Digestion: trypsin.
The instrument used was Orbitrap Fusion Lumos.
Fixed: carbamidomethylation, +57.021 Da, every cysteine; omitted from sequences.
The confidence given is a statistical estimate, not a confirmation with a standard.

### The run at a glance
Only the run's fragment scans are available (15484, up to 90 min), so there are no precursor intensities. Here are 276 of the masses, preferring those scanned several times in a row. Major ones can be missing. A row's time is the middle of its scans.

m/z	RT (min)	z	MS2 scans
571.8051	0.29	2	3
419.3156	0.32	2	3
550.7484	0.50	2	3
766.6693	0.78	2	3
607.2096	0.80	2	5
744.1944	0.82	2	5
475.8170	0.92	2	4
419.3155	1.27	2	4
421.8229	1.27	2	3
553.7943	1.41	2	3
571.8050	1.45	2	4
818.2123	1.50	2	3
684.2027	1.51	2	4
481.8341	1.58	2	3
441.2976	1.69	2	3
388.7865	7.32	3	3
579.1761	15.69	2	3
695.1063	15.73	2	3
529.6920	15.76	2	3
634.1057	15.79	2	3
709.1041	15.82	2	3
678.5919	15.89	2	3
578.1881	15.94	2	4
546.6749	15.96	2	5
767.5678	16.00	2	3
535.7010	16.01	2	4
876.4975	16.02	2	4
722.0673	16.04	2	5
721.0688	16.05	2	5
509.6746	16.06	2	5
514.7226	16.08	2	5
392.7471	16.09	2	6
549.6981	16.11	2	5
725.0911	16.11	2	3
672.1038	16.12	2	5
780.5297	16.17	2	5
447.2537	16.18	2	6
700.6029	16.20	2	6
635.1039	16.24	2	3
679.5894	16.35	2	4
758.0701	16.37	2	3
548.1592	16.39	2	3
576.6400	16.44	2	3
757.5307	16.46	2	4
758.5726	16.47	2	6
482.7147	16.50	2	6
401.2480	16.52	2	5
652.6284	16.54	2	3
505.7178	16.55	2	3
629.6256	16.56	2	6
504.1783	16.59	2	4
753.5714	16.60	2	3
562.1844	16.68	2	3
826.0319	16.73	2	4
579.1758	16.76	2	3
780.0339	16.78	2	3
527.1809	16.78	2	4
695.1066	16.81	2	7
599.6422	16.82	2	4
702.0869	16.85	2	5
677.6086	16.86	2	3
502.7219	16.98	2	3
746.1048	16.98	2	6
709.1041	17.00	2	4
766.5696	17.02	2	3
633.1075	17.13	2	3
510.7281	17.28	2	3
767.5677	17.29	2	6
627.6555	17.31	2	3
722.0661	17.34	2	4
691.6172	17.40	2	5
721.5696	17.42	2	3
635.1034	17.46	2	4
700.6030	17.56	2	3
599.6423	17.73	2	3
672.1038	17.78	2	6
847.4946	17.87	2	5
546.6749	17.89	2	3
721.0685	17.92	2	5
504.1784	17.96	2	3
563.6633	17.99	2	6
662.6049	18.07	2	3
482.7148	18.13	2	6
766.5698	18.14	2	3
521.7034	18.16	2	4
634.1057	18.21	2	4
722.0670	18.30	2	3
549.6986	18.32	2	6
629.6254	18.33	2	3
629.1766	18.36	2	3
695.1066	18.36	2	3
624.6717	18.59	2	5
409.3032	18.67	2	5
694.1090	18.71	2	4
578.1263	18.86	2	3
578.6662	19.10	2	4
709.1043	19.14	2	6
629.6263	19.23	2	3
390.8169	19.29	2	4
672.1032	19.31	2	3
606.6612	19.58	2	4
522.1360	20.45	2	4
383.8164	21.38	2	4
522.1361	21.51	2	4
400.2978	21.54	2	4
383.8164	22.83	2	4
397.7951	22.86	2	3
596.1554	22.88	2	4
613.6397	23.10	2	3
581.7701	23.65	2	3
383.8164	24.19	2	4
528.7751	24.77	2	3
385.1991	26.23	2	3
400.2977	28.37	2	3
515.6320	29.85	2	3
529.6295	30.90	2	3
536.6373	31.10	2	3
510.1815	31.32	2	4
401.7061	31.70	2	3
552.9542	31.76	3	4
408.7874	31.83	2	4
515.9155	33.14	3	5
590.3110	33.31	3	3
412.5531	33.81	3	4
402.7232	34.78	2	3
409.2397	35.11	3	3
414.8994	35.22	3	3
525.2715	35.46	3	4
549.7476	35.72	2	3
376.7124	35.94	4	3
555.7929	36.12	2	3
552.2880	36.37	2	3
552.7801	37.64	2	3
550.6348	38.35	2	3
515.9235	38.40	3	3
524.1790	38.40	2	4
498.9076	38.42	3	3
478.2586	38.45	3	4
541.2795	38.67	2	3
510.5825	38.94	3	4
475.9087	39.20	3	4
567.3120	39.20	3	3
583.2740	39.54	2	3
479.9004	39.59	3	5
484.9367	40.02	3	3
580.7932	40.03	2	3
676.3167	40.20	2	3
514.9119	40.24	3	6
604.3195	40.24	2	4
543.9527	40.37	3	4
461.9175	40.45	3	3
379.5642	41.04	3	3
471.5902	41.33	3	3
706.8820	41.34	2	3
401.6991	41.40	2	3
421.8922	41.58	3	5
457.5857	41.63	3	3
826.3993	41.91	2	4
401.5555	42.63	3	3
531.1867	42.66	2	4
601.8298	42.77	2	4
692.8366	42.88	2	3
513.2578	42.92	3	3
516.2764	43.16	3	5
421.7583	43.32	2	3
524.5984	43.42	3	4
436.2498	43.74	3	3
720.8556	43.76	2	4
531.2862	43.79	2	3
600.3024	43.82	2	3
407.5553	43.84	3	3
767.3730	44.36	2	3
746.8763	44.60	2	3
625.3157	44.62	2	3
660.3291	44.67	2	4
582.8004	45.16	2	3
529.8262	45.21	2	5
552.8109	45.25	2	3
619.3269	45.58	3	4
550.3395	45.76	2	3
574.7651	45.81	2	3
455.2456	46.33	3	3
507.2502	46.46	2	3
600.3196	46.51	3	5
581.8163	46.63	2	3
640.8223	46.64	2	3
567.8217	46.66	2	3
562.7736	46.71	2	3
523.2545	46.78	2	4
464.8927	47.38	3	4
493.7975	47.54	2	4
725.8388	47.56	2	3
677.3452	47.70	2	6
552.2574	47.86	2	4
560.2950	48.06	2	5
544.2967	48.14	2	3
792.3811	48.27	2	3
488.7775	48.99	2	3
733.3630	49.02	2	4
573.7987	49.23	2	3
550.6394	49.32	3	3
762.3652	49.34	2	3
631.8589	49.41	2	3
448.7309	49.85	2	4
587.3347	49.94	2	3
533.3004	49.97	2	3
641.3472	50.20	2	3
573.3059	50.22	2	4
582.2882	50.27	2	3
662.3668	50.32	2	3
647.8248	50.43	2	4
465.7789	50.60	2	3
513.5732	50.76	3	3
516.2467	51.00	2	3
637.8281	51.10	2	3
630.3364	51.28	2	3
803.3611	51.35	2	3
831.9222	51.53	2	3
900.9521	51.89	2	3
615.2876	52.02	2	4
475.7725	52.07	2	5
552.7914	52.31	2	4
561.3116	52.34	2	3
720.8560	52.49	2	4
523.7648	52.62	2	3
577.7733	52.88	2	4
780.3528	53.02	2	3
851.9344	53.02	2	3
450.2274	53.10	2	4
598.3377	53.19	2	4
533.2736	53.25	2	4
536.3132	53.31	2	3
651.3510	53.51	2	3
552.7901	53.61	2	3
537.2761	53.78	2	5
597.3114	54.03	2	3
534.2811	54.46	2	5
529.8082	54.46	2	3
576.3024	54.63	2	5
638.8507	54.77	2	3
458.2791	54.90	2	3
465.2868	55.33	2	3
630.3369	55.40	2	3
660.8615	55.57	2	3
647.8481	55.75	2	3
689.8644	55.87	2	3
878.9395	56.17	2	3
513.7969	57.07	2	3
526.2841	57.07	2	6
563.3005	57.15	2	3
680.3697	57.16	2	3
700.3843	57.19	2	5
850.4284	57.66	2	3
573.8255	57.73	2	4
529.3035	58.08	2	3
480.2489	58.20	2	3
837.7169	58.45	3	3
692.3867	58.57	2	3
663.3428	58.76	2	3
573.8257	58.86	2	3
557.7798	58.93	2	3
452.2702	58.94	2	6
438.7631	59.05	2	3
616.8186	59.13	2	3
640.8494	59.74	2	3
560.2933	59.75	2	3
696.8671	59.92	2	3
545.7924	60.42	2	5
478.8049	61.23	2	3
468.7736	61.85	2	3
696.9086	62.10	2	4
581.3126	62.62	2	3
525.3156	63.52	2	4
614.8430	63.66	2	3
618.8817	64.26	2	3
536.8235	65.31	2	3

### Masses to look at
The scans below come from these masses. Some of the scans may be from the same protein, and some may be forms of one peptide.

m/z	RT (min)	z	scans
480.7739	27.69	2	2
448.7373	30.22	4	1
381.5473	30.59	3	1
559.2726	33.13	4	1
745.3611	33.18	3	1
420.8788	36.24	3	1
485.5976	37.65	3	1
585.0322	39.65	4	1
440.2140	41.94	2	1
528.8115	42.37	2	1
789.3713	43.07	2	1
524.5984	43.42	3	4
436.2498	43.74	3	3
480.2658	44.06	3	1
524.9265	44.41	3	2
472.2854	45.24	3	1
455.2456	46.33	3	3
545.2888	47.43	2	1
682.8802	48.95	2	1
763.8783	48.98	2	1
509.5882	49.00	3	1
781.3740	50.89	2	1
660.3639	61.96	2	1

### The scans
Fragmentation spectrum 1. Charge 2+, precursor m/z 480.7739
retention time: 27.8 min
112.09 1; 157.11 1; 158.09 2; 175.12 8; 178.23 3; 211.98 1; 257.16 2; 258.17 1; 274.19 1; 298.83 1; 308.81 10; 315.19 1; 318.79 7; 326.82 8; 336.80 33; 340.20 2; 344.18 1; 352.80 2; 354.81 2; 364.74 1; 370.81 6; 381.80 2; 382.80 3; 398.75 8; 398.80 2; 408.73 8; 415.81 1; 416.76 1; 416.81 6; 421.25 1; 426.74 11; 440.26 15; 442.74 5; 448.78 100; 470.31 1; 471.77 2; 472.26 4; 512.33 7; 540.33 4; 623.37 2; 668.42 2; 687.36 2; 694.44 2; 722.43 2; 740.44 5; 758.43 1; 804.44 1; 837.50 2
Best hit: RGNVIM[Oxidation]VR
Certainty: 0.90
Close rivals: none found
Labelled peaks: y1+ = 175.12, y2+ = 274.19, y7+ = 804.44, b5+ = 540.33, b6+ = 687.36, b6++ = 344.18, y1-H2O+ = 157.11, y1-NH3+ = 158.09, y2-NH3+ = 257.16, y4-CH4SO+ = 470.31, y7-CH4SO+ = 740.44, b6-CH4SO+ = 623.37, b7-CH4SO+ = 722.43, a5+ = 512.33, p-CH4SO++ = 448.78, p-H2O++ = 471.77, p-NH3++ = 472.26, Imm-R-NH3 = 112.09

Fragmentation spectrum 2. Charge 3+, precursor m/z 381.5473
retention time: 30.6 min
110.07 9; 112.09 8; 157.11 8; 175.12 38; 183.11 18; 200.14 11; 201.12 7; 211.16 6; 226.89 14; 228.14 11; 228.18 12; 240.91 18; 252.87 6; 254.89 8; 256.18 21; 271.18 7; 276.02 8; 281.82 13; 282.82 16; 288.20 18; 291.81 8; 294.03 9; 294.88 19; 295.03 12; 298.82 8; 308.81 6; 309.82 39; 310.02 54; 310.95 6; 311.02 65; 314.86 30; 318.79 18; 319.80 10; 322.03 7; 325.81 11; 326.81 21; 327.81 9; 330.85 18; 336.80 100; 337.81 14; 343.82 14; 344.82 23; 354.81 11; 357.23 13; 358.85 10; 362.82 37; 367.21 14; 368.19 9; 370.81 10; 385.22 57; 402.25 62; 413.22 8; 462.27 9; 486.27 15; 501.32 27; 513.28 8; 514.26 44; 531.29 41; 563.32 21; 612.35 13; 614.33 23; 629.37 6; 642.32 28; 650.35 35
Best hit: RVEEQVNLR
Certainty: 0.99
Close rivals: none found
Labelled peaks: y1+ = 175.12, y2+ = 288.20, y3+ = 402.25, y4+ = 501.32, y5+ = 629.37, b2+ = 256.18, b3+ = 385.22, b4+ = 514.26, b5+ = 642.32, y1-H2O+ = 157.11, y2-NH3+ = 271.18, y5-NH3+ = 612.35, b3-H2O+ = 367.21, b3-NH3+ = 368.19, a2+ = 228.18, a3+ = 357.23, a4+ = 486.27, a5+ = 614.33, Imm-R-NH3 = 112.09

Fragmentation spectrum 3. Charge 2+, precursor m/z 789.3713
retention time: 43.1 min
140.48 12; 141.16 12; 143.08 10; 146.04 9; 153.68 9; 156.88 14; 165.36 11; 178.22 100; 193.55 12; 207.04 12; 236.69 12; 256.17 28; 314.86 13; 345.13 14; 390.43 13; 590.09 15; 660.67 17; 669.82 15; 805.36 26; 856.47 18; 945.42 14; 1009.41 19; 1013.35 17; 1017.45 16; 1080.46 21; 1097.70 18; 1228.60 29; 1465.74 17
Best hit: AALLEAGM[Oxidation]PESTEDK
Certainty: 0.90
Close rivals: none found
Labelled peaks: y7+ = 805.36, y9+ = 1009.41, y10+ = 1080.46, b2+ = 143.08, b3+ = 256.17, y9-CH4SO+ = 945.42

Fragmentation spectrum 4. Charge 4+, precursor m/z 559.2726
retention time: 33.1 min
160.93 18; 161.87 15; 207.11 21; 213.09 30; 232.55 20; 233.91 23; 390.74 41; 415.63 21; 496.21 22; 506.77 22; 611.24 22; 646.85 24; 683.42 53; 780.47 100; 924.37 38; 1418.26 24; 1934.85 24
Best hit: DHTEQTETAPDASAPPSVRPK
Certainty: 0.60
Close rivals: none found
Labelled peaks: y6+ = 683.42, y7+ = 780.47, y7++ = 390.74, y13++ = 646.85, b5+ = 611.24, b8-H2O+ = 924.37, PD internal = 213.09

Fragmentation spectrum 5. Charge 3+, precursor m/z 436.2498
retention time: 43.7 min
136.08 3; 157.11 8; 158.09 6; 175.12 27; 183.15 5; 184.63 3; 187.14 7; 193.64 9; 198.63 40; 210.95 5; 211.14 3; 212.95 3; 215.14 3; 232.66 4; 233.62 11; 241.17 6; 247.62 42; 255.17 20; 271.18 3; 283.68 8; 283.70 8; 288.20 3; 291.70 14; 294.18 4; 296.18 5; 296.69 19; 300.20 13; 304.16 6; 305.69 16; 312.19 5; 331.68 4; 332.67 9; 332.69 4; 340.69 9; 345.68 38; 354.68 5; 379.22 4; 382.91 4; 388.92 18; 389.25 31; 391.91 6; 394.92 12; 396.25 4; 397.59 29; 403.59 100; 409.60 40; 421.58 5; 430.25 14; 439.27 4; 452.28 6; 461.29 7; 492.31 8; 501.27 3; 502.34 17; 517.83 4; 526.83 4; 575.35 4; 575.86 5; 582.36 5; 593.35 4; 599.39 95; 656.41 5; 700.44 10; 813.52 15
Best hit: RRT[Phospho]LTPLTLR
Certainty: 0.99
Close rivals: none found
Labelled peaks: y1+ = 175.12, y2+ = 288.20, y3+ = 389.25, y4+ = 502.34, y5+ = 599.39, y5++ = 300.20, y6+ = 700.44, y7+ = 813.52, b2++ = 157.11, b3++ = 247.62, b4++ = 304.16, b5++ = 354.68, y1-NH3+ = 158.09, y2-NH3+ = 271.18, y5-NH3+ = 582.36, y9-H3PO4++ = 526.83, b2-NH3+ = 296.18, b3-H3PO4+ = 396.25, b3-H3PO4++ = 198.63, b4-H3PO4++ = 255.17, b5-H3PO4++ = 305.69, b5-H2O++ = 345.68, b8-H3PO4++ = 461.29, b8-H2O++ = 501.27, b9-H3PO4++ = 517.83, p-H3PO4+++ = 403.59, p-H2O+++ = 430.25, PL-CO internal = 183.15, LT-CO internal = 187.14, PL internal = 211.14, LT internal = 215.14, LTP-H2O internal = 294.18, LTP internal = 312.19

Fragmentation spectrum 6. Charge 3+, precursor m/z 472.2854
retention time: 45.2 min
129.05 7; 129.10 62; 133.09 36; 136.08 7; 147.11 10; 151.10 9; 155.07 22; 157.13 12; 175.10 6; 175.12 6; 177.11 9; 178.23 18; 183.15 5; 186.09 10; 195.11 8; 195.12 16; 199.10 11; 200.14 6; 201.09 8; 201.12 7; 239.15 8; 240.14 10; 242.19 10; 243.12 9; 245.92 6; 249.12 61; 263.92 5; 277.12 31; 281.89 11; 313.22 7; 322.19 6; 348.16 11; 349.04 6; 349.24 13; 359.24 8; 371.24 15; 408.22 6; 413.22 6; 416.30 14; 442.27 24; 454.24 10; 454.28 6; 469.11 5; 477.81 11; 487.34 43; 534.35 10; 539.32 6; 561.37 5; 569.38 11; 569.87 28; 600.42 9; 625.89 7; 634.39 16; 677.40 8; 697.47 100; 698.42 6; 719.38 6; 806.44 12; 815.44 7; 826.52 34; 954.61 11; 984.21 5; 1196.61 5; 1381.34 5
Best hit: FEALKEPLAIRK
Certainty: 0.99
Close rivals: none found
Labelled peaks: y1+ = 147.11, y3+ = 416.30, y4+ = 487.34, y5+ = 600.42, y6+ = 697.47, y6++ = 349.24, y7+ = 826.52, y8+ = 954.61, y8++ = 477.81, y9++ = 534.35, y10++ = 569.87, y11++ = 634.39, b2+ = 277.12, b3+ = 348.16, b7+ = 815.44, b7++ = 408.22, y1-H2O+ = 129.10, y3-NH3++ = 200.14, a2+ = 249.12, EA internal = 201.09, LK internal = 242.19, ALK internal = 313.22, EALK internal = 442.27

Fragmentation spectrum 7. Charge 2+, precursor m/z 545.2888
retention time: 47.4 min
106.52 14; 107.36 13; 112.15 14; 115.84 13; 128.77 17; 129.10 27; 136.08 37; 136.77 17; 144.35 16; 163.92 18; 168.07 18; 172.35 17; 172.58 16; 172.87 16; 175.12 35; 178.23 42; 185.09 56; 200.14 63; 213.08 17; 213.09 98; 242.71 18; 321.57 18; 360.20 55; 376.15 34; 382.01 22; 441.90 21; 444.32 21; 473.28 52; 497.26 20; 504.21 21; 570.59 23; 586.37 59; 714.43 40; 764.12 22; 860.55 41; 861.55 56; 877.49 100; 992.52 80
Best hit: PDYQLLGQR
Certainty: 0.99
Close rivals: none found
Labelled peaks: y1+ = 175.12, y3+ = 360.20, y4+ = 473.28, y5+ = 586.37, y6+ = 714.43, y7+ = 877.49, y8+ = 992.52, b2+ = 213.09, b3+ = 376.15, b4+ = 504.21, a2+ = 185.09, Imm-Y = 136.08

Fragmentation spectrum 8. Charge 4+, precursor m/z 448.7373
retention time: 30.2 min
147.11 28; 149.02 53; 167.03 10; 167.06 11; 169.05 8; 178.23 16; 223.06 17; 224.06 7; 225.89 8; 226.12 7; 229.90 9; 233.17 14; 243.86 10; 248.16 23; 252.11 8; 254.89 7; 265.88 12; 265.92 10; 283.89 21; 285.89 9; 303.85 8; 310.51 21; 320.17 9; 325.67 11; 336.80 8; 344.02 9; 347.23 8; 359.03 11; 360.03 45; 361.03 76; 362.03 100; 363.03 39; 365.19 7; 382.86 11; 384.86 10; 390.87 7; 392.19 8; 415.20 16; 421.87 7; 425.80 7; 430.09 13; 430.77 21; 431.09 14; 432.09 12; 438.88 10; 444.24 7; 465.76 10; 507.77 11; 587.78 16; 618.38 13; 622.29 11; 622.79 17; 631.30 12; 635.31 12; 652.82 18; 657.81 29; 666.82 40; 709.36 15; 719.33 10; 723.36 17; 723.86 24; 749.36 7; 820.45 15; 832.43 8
Best hit: HRVQELGHGCSALVTK
Certainty: 0.99
Close rivals: none found
Labelled peaks: y1+ = 147.11, y2+ = 248.16, y3+ = 347.23, y6+ = 618.38, b5++ = 325.67, b7+ = 820.45, b9++ = 507.77, b10++ = 587.78, b10+++ = 392.19, b11++ = 631.30, b12++ = 666.82, b13++ = 723.36, b11-H2O++ = 622.29, b12-H2O++ = 657.81, p-H2O++++ = 444.24, GHG internal = 252.11, LGHG internal = 365.19, b13++ 13C = 723.86

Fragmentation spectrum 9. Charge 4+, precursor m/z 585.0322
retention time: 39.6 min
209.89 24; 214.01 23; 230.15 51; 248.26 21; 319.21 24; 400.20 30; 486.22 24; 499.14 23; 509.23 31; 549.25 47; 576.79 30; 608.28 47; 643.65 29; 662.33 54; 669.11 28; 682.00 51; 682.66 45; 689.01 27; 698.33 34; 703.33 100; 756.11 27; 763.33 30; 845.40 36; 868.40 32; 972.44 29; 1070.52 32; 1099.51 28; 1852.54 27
Best hit: TKN[Deamidated]GLSPIHM[Oxidation]AAQGDHLDCVR
Certainty: 0.90
Close rivals: none found
Labelled peaks: y4+ = 549.25, y5+ = 662.33, y6++ = 400.20, y8++ = 486.22, y9+ = 1099.51, y13++ = 763.33, y13+++ = 509.23, y15++ = 868.40, y16+++ = 608.28, y19+++ = 703.33, b2+ = 230.15

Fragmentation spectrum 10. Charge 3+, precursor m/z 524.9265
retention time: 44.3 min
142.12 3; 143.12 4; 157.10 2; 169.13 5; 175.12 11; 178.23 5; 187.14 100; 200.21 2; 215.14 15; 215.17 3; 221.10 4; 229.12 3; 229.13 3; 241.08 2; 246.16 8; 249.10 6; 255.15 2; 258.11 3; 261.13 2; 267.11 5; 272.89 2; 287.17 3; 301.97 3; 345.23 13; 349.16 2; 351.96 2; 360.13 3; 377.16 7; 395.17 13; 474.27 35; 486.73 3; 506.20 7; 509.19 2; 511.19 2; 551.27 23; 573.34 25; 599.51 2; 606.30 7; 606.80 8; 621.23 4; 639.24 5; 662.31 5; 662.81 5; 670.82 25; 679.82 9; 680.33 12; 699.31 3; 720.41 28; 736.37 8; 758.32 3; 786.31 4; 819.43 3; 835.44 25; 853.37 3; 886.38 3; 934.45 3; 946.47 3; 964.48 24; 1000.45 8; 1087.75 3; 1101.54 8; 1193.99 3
Best hit: TLEQHEN[Deamidated]FVEVAR
Certainty: 0.99
Close rivals: none found
Labelled peaks: y1+ = 175.12, y2+ = 246.16, y3+ = 345.23, y4+ = 474.27, y5+ = 573.34, y5++ = 287.17, y6+ = 720.41, y7+ = 835.44, y8+ = 964.48, y9+ = 1101.54, y9++ = 551.27, y11++ = 679.82, y12++ = 736.37, b2+ = 215.14, b7+ = 853.37, b8+ = 1000.45, y2-NH3+ = 229.13, y8-H2O+ = 946.47, y10-H2O++ = 606.30, y10-NH3++ = 606.80, y11-H2O++ = 670.82, a2+ = 187.14, VE internal = 229.12, HE-H2O internal = 249.10, EQ internal = 258.11, HE internal = 267.11, EQH-H2O internal = 377.16, EQH internal = 395.17, y11++ 13C = 680.33

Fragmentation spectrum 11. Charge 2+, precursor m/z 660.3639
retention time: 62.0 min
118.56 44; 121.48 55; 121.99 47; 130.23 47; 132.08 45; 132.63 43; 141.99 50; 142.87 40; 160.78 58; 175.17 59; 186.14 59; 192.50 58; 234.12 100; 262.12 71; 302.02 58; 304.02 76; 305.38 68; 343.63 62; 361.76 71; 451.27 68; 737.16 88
Best hit: unassigned

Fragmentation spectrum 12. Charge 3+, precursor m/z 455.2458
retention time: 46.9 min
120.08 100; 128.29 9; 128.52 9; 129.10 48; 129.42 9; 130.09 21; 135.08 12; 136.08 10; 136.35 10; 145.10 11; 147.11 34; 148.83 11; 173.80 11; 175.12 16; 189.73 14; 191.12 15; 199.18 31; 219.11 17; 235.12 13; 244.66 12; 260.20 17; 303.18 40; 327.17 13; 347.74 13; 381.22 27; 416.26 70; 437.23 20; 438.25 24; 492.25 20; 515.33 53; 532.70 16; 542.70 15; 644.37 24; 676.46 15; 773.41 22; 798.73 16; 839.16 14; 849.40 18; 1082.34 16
Best hit: SKEFVEEVIQR
Certainty: 0.98
Close rivals: none found
Labelled peaks: y1+ = 175.12, y2+ = 303.18, y3+ = 416.26, y4+ = 515.33, y5+ = 644.37, y6+ = 773.41, b4+ = 492.25, b7+ = 849.40, b3-H2O+ = 327.17, Imm-F = 120.08

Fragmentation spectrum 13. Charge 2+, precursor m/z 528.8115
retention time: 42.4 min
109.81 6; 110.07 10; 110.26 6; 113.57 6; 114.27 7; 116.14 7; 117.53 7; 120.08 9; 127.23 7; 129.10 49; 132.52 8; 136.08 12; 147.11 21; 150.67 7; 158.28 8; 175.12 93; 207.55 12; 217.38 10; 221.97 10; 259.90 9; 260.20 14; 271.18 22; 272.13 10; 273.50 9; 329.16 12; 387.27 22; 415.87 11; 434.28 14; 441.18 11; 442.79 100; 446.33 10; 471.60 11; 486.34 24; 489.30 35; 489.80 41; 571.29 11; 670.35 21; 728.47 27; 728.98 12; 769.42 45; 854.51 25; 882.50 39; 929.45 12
Best hit: GDRELVVLR
Certainty: 0.99
Close rivals: none found
Labelled peaks: y1+ = 175.12, y3+ = 387.27, y4+ = 486.34, y6+ = 728.47, y7++ = 442.79, b3+ = 329.16, b5+ = 571.29, b6+ = 670.35, b7+ = 769.42, b8+ = 882.50, y2-NH3+ = 271.18, y7-NH3++ = 434.28, b4-NH3+ = 441.18, a8+ = 854.51

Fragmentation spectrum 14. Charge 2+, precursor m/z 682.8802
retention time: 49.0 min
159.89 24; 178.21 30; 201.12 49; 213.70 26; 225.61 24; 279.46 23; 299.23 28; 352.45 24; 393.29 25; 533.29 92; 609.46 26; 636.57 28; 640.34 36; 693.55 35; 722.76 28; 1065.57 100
Best hit: TVVVTTIM[Oxidation]PLM[Oxidation]K
Certainty: 0.60
Close rivals: none found
Labelled peaks: y9+ = 1065.57, y9++ = 533.29, b2+ = 201.12

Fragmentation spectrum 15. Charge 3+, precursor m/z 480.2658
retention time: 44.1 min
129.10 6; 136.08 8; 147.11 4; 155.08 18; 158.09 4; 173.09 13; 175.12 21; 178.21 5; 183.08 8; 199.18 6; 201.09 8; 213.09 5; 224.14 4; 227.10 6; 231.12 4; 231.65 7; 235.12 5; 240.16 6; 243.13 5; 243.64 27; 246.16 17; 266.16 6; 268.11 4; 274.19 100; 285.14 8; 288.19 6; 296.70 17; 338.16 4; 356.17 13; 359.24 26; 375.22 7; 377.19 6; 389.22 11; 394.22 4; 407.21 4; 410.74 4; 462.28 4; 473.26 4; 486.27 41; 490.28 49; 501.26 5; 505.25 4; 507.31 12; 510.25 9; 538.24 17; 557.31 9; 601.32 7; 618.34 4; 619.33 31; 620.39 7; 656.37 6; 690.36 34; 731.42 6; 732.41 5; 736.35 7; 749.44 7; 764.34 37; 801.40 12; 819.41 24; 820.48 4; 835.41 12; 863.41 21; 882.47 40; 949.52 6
Best hit: KHQLLEAEMLAR
Certainty: 0.99
Close rivals: none found
Labelled peaks: y1+ = 175.12, y2+ = 246.16, y3+ = 359.24, y4+ = 490.28, y5+ = 619.33, y6+ = 690.36, y7+ = 819.41, b2+ = 266.16, b3+ = 394.22, b4+ = 507.31, b5+ = 620.39, b6+ = 749.44, b6++ = 375.22, b7++ = 410.74, b8+ = 949.52, y1-NH3+ = 158.09, y4-NH3+ = 473.26, y5-H2O+ = 601.32, y7-H2O+ = 801.40, b3-NH3+ = 377.19, b6-H2O+ = 731.42, b6-NH3+ = 732.41
Likely also present: EAAFHPEVAPDVR (3+, m/z 479.91): b2+ = 201.09, y2+ = 274.19, y3+ = 389.22, y4+ = 486.27, y5+ = 557.31, y6+ = 656.37, y8+ = 882.47

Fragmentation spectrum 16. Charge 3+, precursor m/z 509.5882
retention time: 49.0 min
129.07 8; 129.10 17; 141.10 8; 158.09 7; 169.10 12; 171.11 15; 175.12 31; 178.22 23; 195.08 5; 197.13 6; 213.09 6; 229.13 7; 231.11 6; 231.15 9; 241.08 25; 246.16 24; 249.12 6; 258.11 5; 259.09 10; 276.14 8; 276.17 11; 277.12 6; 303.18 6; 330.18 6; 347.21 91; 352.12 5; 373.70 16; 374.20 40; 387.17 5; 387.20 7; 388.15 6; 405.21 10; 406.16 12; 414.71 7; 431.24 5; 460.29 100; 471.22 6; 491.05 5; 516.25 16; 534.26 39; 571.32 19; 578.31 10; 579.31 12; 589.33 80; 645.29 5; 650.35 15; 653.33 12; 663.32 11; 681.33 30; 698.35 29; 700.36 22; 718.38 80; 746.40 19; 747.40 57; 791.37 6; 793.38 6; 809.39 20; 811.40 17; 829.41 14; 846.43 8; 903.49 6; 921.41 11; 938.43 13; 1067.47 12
Best hit: KFEEFQEELTAR
Certainty: 0.99
Close rivals: none found
Labelled peaks: y1+ = 175.12, y2+ = 246.16, y3+ = 347.21, y4+ = 460.29, y5+ = 589.33, y6+ = 718.38, y7+ = 846.43, b2+ = 276.17, b3+ = 405.21, b4+ = 534.26, b5+ = 681.33, b6+ = 809.39, b7+ = 938.43, b8+ = 1067.47, y1-NH3+ = 158.09, y2-NH3+ = 229.13, y3-NH3+ = 330.18, y5-H2O+ = 571.32, y6-H2O+ = 700.36, y7-NH3+ = 829.41, y7-H2O++ = 414.71, b3-H2O+ = 387.20, b4-H2O+ = 516.25, b5-H2O+ = 663.32, b6-H2O+ = 791.37, b7-NH3+ = 921.41, a5+ = 653.33, EE-H2O internal = 241.08, FE-CO internal = 249.12, QE internal = 258.11, EE internal = 259.09, FQ internal = 276.14, FE internal = 277.12, FEE-H2O internal = 388.15, FEE internal = 406.16

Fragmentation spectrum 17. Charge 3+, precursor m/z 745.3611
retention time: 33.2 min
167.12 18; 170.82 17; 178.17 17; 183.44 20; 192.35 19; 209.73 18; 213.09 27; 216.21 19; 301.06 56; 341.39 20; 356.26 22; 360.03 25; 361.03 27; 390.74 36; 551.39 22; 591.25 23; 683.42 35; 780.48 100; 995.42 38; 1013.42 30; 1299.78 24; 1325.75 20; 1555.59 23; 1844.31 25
Best hit: DHTEQTETAPDASAPPSVRPK
Certainty: 0.60
Close rivals: none found
Labelled peaks: y6+ = 683.42, y7+ = 780.48, y7++ = 390.74, b9+ = 1013.42, b9-H2O+ = 995.42

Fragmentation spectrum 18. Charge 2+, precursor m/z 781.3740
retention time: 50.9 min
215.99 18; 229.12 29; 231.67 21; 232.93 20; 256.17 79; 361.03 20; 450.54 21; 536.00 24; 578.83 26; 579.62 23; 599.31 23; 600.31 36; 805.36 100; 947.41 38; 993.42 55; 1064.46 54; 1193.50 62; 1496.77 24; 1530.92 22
Relative to scan 3, this peptide measures about 15.99 Da lighter. Recurring here: scan 3's b3+ and y7+. Moved by the same mass: scan 3's y9+ to 993.42, y10+ to 1064.46.
Best hit: AALLEAGMPESTEDK
Certainty: 0.90
Close rivals: none found
Labelled peaks: y7+ = 805.36, y9+ = 993.42, y10+ = 1064.46, y11+ = 1193.50, b3+ = 256.17

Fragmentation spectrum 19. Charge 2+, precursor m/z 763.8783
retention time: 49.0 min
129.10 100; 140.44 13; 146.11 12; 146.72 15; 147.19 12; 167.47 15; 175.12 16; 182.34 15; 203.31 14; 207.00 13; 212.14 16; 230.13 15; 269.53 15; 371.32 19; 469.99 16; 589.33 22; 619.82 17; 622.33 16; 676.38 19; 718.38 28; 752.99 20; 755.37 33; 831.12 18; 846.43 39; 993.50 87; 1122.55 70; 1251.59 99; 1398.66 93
Same neutral mass as scan 16, at another charge and at about the same time. Recurring here: that scan's y1+, y5+, y6+ and y7+.
Best hit: KFEEFQEELTAR
Certainty: 0.99
Close rivals: none found
Labelled peaks: y1+ = 175.12, y5+ = 589.33, y6+ = 718.38, y7+ = 846.43, y8+ = 993.50, y9+ = 1122.55, y10+ = 1251.59, y11+ = 1398.66, p-NH3++ = 755.37

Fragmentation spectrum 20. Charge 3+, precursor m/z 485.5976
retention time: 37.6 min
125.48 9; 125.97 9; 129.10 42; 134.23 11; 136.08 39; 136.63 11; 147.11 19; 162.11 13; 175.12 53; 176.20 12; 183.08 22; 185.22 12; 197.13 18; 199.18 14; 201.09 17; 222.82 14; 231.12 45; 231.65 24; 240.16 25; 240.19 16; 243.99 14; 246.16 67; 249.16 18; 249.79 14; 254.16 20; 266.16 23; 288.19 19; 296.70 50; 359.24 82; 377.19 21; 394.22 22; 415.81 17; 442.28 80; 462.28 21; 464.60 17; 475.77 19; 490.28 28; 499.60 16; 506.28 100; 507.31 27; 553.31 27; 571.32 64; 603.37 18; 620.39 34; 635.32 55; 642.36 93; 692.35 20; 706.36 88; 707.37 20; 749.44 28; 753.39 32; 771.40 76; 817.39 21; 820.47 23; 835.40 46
Relative to scan 15, the neutral mass is about 16.00 Da heavier. Recurring here: scan 15's b2+, b3+, b4+, b5+, b6+, y1+, y2+ and y3+. Shifted by that mass: scan 15's y4+ to 506.28, y5+ to 635.32, y6+ to 706.36, y7+ to 835.40.
Best hit: KHQLLEAEM[Oxidation]LAR
Certainty: 0.99
Close rivals: none found
Labelled peaks: y1+ = 175.12, y2+ = 246.16, y3+ = 359.24, y4+ = 506.28, y5+ = 635.32, y6+ = 706.36, y7+ = 835.40, b2+ = 266.16, b3+ = 394.22, b4+ = 507.31, b4++ = 254.16, b5+ = 620.39, b6+ = 749.44, b7+ = 820.47, y4-CH4SO+ = 442.28, y5-CH4SO+ = 571.32, y6-CH4SO+ = 642.36, y7-CH4SO+ = 771.40, y7-H2O+ = 817.39, b3-NH3+ = 377.19, b4-NH3+ = 490.28, b5-NH3+ = 603.37, EA-H2O internal = 183.08, EA internal = 201.09

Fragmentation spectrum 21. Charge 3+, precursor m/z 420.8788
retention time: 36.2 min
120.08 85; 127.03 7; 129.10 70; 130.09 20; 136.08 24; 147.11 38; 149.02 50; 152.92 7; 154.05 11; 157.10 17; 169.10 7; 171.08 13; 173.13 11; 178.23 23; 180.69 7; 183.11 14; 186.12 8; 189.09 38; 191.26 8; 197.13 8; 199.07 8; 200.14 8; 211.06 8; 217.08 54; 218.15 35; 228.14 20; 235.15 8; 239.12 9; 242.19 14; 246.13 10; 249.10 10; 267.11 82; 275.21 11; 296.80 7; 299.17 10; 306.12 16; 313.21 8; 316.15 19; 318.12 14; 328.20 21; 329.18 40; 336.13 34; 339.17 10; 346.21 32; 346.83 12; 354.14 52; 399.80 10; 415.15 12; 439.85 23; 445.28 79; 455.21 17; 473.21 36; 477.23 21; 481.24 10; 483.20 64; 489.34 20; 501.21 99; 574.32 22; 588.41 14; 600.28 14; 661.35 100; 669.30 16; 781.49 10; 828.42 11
Best hit: HESFVSEVQAK
Certainty: 0.99
Close rivals: none found
Labelled peaks: y1+ = 147.11, y2+ = 218.15, y3+ = 346.21, y4+ = 445.28, y5+ = 574.32, y6+ = 661.35, b2+ = 267.11, b3+ = 354.14, b4+ = 501.21, b5+ = 600.28, y1-H2O+ = 129.10, y1-NH3+ = 130.09, y2-H2O+ = 200.14, y3-H2O+ = 328.20, y3-NH3+ = 329.18, b2-H2O+ = 249.10, b3-H2O+ = 336.13, b4-H2O+ = 483.20, b6-H2O+ = 669.30, a2+ = 239.12, a4+ = 473.21, ES-CO internal = 189.09, ES-H2O internal = 199.07, ES internal = 217.08, VQ internal = 228.14, VQA internal = 299.17, VSE internal = 316.15, Imm-F = 120.08

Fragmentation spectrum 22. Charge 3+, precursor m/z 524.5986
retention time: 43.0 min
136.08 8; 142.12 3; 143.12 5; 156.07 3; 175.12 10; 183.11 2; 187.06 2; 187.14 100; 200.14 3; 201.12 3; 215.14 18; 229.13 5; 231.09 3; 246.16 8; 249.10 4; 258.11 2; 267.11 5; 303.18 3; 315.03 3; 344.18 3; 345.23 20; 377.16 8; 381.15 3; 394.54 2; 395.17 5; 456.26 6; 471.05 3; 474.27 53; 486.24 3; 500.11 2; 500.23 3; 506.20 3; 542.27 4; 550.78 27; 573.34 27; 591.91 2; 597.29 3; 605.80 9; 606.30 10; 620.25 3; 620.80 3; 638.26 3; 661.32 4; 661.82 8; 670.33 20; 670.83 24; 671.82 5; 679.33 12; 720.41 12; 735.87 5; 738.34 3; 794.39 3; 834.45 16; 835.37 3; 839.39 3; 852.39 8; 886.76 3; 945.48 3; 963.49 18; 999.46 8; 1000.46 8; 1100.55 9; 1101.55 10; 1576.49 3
Relative to scan 10, this peptide measures about 0.98 Da lighter. Recurring here: that scan's b2+, y1+, y2+, y3+, y4+, y5+ and y6+. Moved by the same mass: scan 10's b7+ to 852.39, b8+ to 999.46, y7+ to 834.45, y8+ to 963.49, y9+ to 1100.55.
Best hit: TLEQHENFVEVAR
Certainty: 0.99
Close rivals: none found
Labelled peaks: y1+ = 175.12, y2+ = 246.16, y3+ = 345.23, y4+ = 474.27, y5+ = 573.34, y6+ = 720.41, y7+ = 834.45, y8+ = 963.49, y9+ = 1100.55, y9++ = 550.78, y11++ = 679.33, y12++ = 735.87, b2+ = 215.14, b3+ = 344.18, b6+ = 738.34, b7+ = 852.39, b8+ = 999.46, b8++ = 500.23, y2-NH3+ = 229.13, y4-H2O+ = 456.26, y8-H2O+ = 945.48, y9-NH3++ = 542.27, y10-H2O++ = 605.80, y10-NH3++ = 606.30, y11-H2O++ = 670.33, b7-NH3+ = 835.37, a2+ = 187.14, HE-H2O internal = 249.10, EQ internal = 258.11, HE internal = 267.11, EQH-H2O internal = 377.16, HEN internal = 381.15, EQH internal = 395.17, y11-H2O++ 13C = 670.83, b8+ 13C = 1000.46, y9+ 13C = 1101.55

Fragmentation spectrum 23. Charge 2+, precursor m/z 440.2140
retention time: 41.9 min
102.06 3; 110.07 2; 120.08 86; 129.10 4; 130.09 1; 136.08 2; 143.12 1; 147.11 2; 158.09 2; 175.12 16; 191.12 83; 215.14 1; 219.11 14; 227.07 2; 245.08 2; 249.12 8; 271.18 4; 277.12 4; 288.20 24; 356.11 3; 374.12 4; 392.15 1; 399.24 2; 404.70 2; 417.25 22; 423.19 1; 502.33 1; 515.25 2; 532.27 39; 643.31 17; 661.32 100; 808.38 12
Best hit: AFEDELR
Certainty: 0.99
Close rivals: none found
Labelled peaks: y1+ = 175.12, y2+ = 288.20, y3+ = 417.25, y4+ = 532.27, y5+ = 661.32, y6+ = 808.38, y6++ = 404.70, b2+ = 219.11, y1-NH3+ = 158.09, y2-NH3+ = 271.18, y3-H2O+ = 399.24, y4-NH3+ = 515.25, y5-H2O+ = 643.31, a2+ = 191.12, ED-H2O internal = 227.07, ED internal = 245.08, FE-CO internal = 249.12, FE internal = 277.12, EDE-H2O internal = 356.11, EDE internal = 374.12, FED internal = 392.15, Imm-E = 102.06, Imm-F = 120.08

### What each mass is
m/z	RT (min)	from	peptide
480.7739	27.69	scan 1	RGNVIM[Oxidation]VR
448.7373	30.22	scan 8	HRVQELGHGCSALVTK
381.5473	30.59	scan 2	RVEEQVNLR
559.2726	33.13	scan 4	DHTEQTETAPDASAPPSVRPK (uncertain)
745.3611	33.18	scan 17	DHTEQTETAPDASAPPSVRPK (uncertain)
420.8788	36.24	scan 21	HESFVSEVQAK
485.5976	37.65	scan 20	KHQLLEAEM[Oxidation]LAR
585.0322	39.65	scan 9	TKN[Deamidated]GLSPIHM[Oxidation]AAQGDHLDCVR
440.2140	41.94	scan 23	AFEDELR
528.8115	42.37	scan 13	GDRELVVLR
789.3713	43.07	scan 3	AALLEAGM[Oxidation]PESTEDK
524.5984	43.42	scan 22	TLEQHENFVEVAR
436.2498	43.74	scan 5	RRT[Phospho]LTPLTLR
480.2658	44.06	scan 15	KHQLLEAEMLAR
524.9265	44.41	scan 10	TLEQHEN[Deamidated]FVEVAR
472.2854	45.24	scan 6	FEALKEPLAIRK
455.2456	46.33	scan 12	SKEFVEEVIQR
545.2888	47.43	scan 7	PDYQLLGQR
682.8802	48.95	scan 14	TVVVTTIM[Oxidation]PLM[Oxidation]K (uncertain)
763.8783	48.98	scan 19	KFEEFQEELTAR
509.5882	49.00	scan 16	KFEEFQEELTAR
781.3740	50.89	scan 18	AALLEAGMPESTEDK
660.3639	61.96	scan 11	no label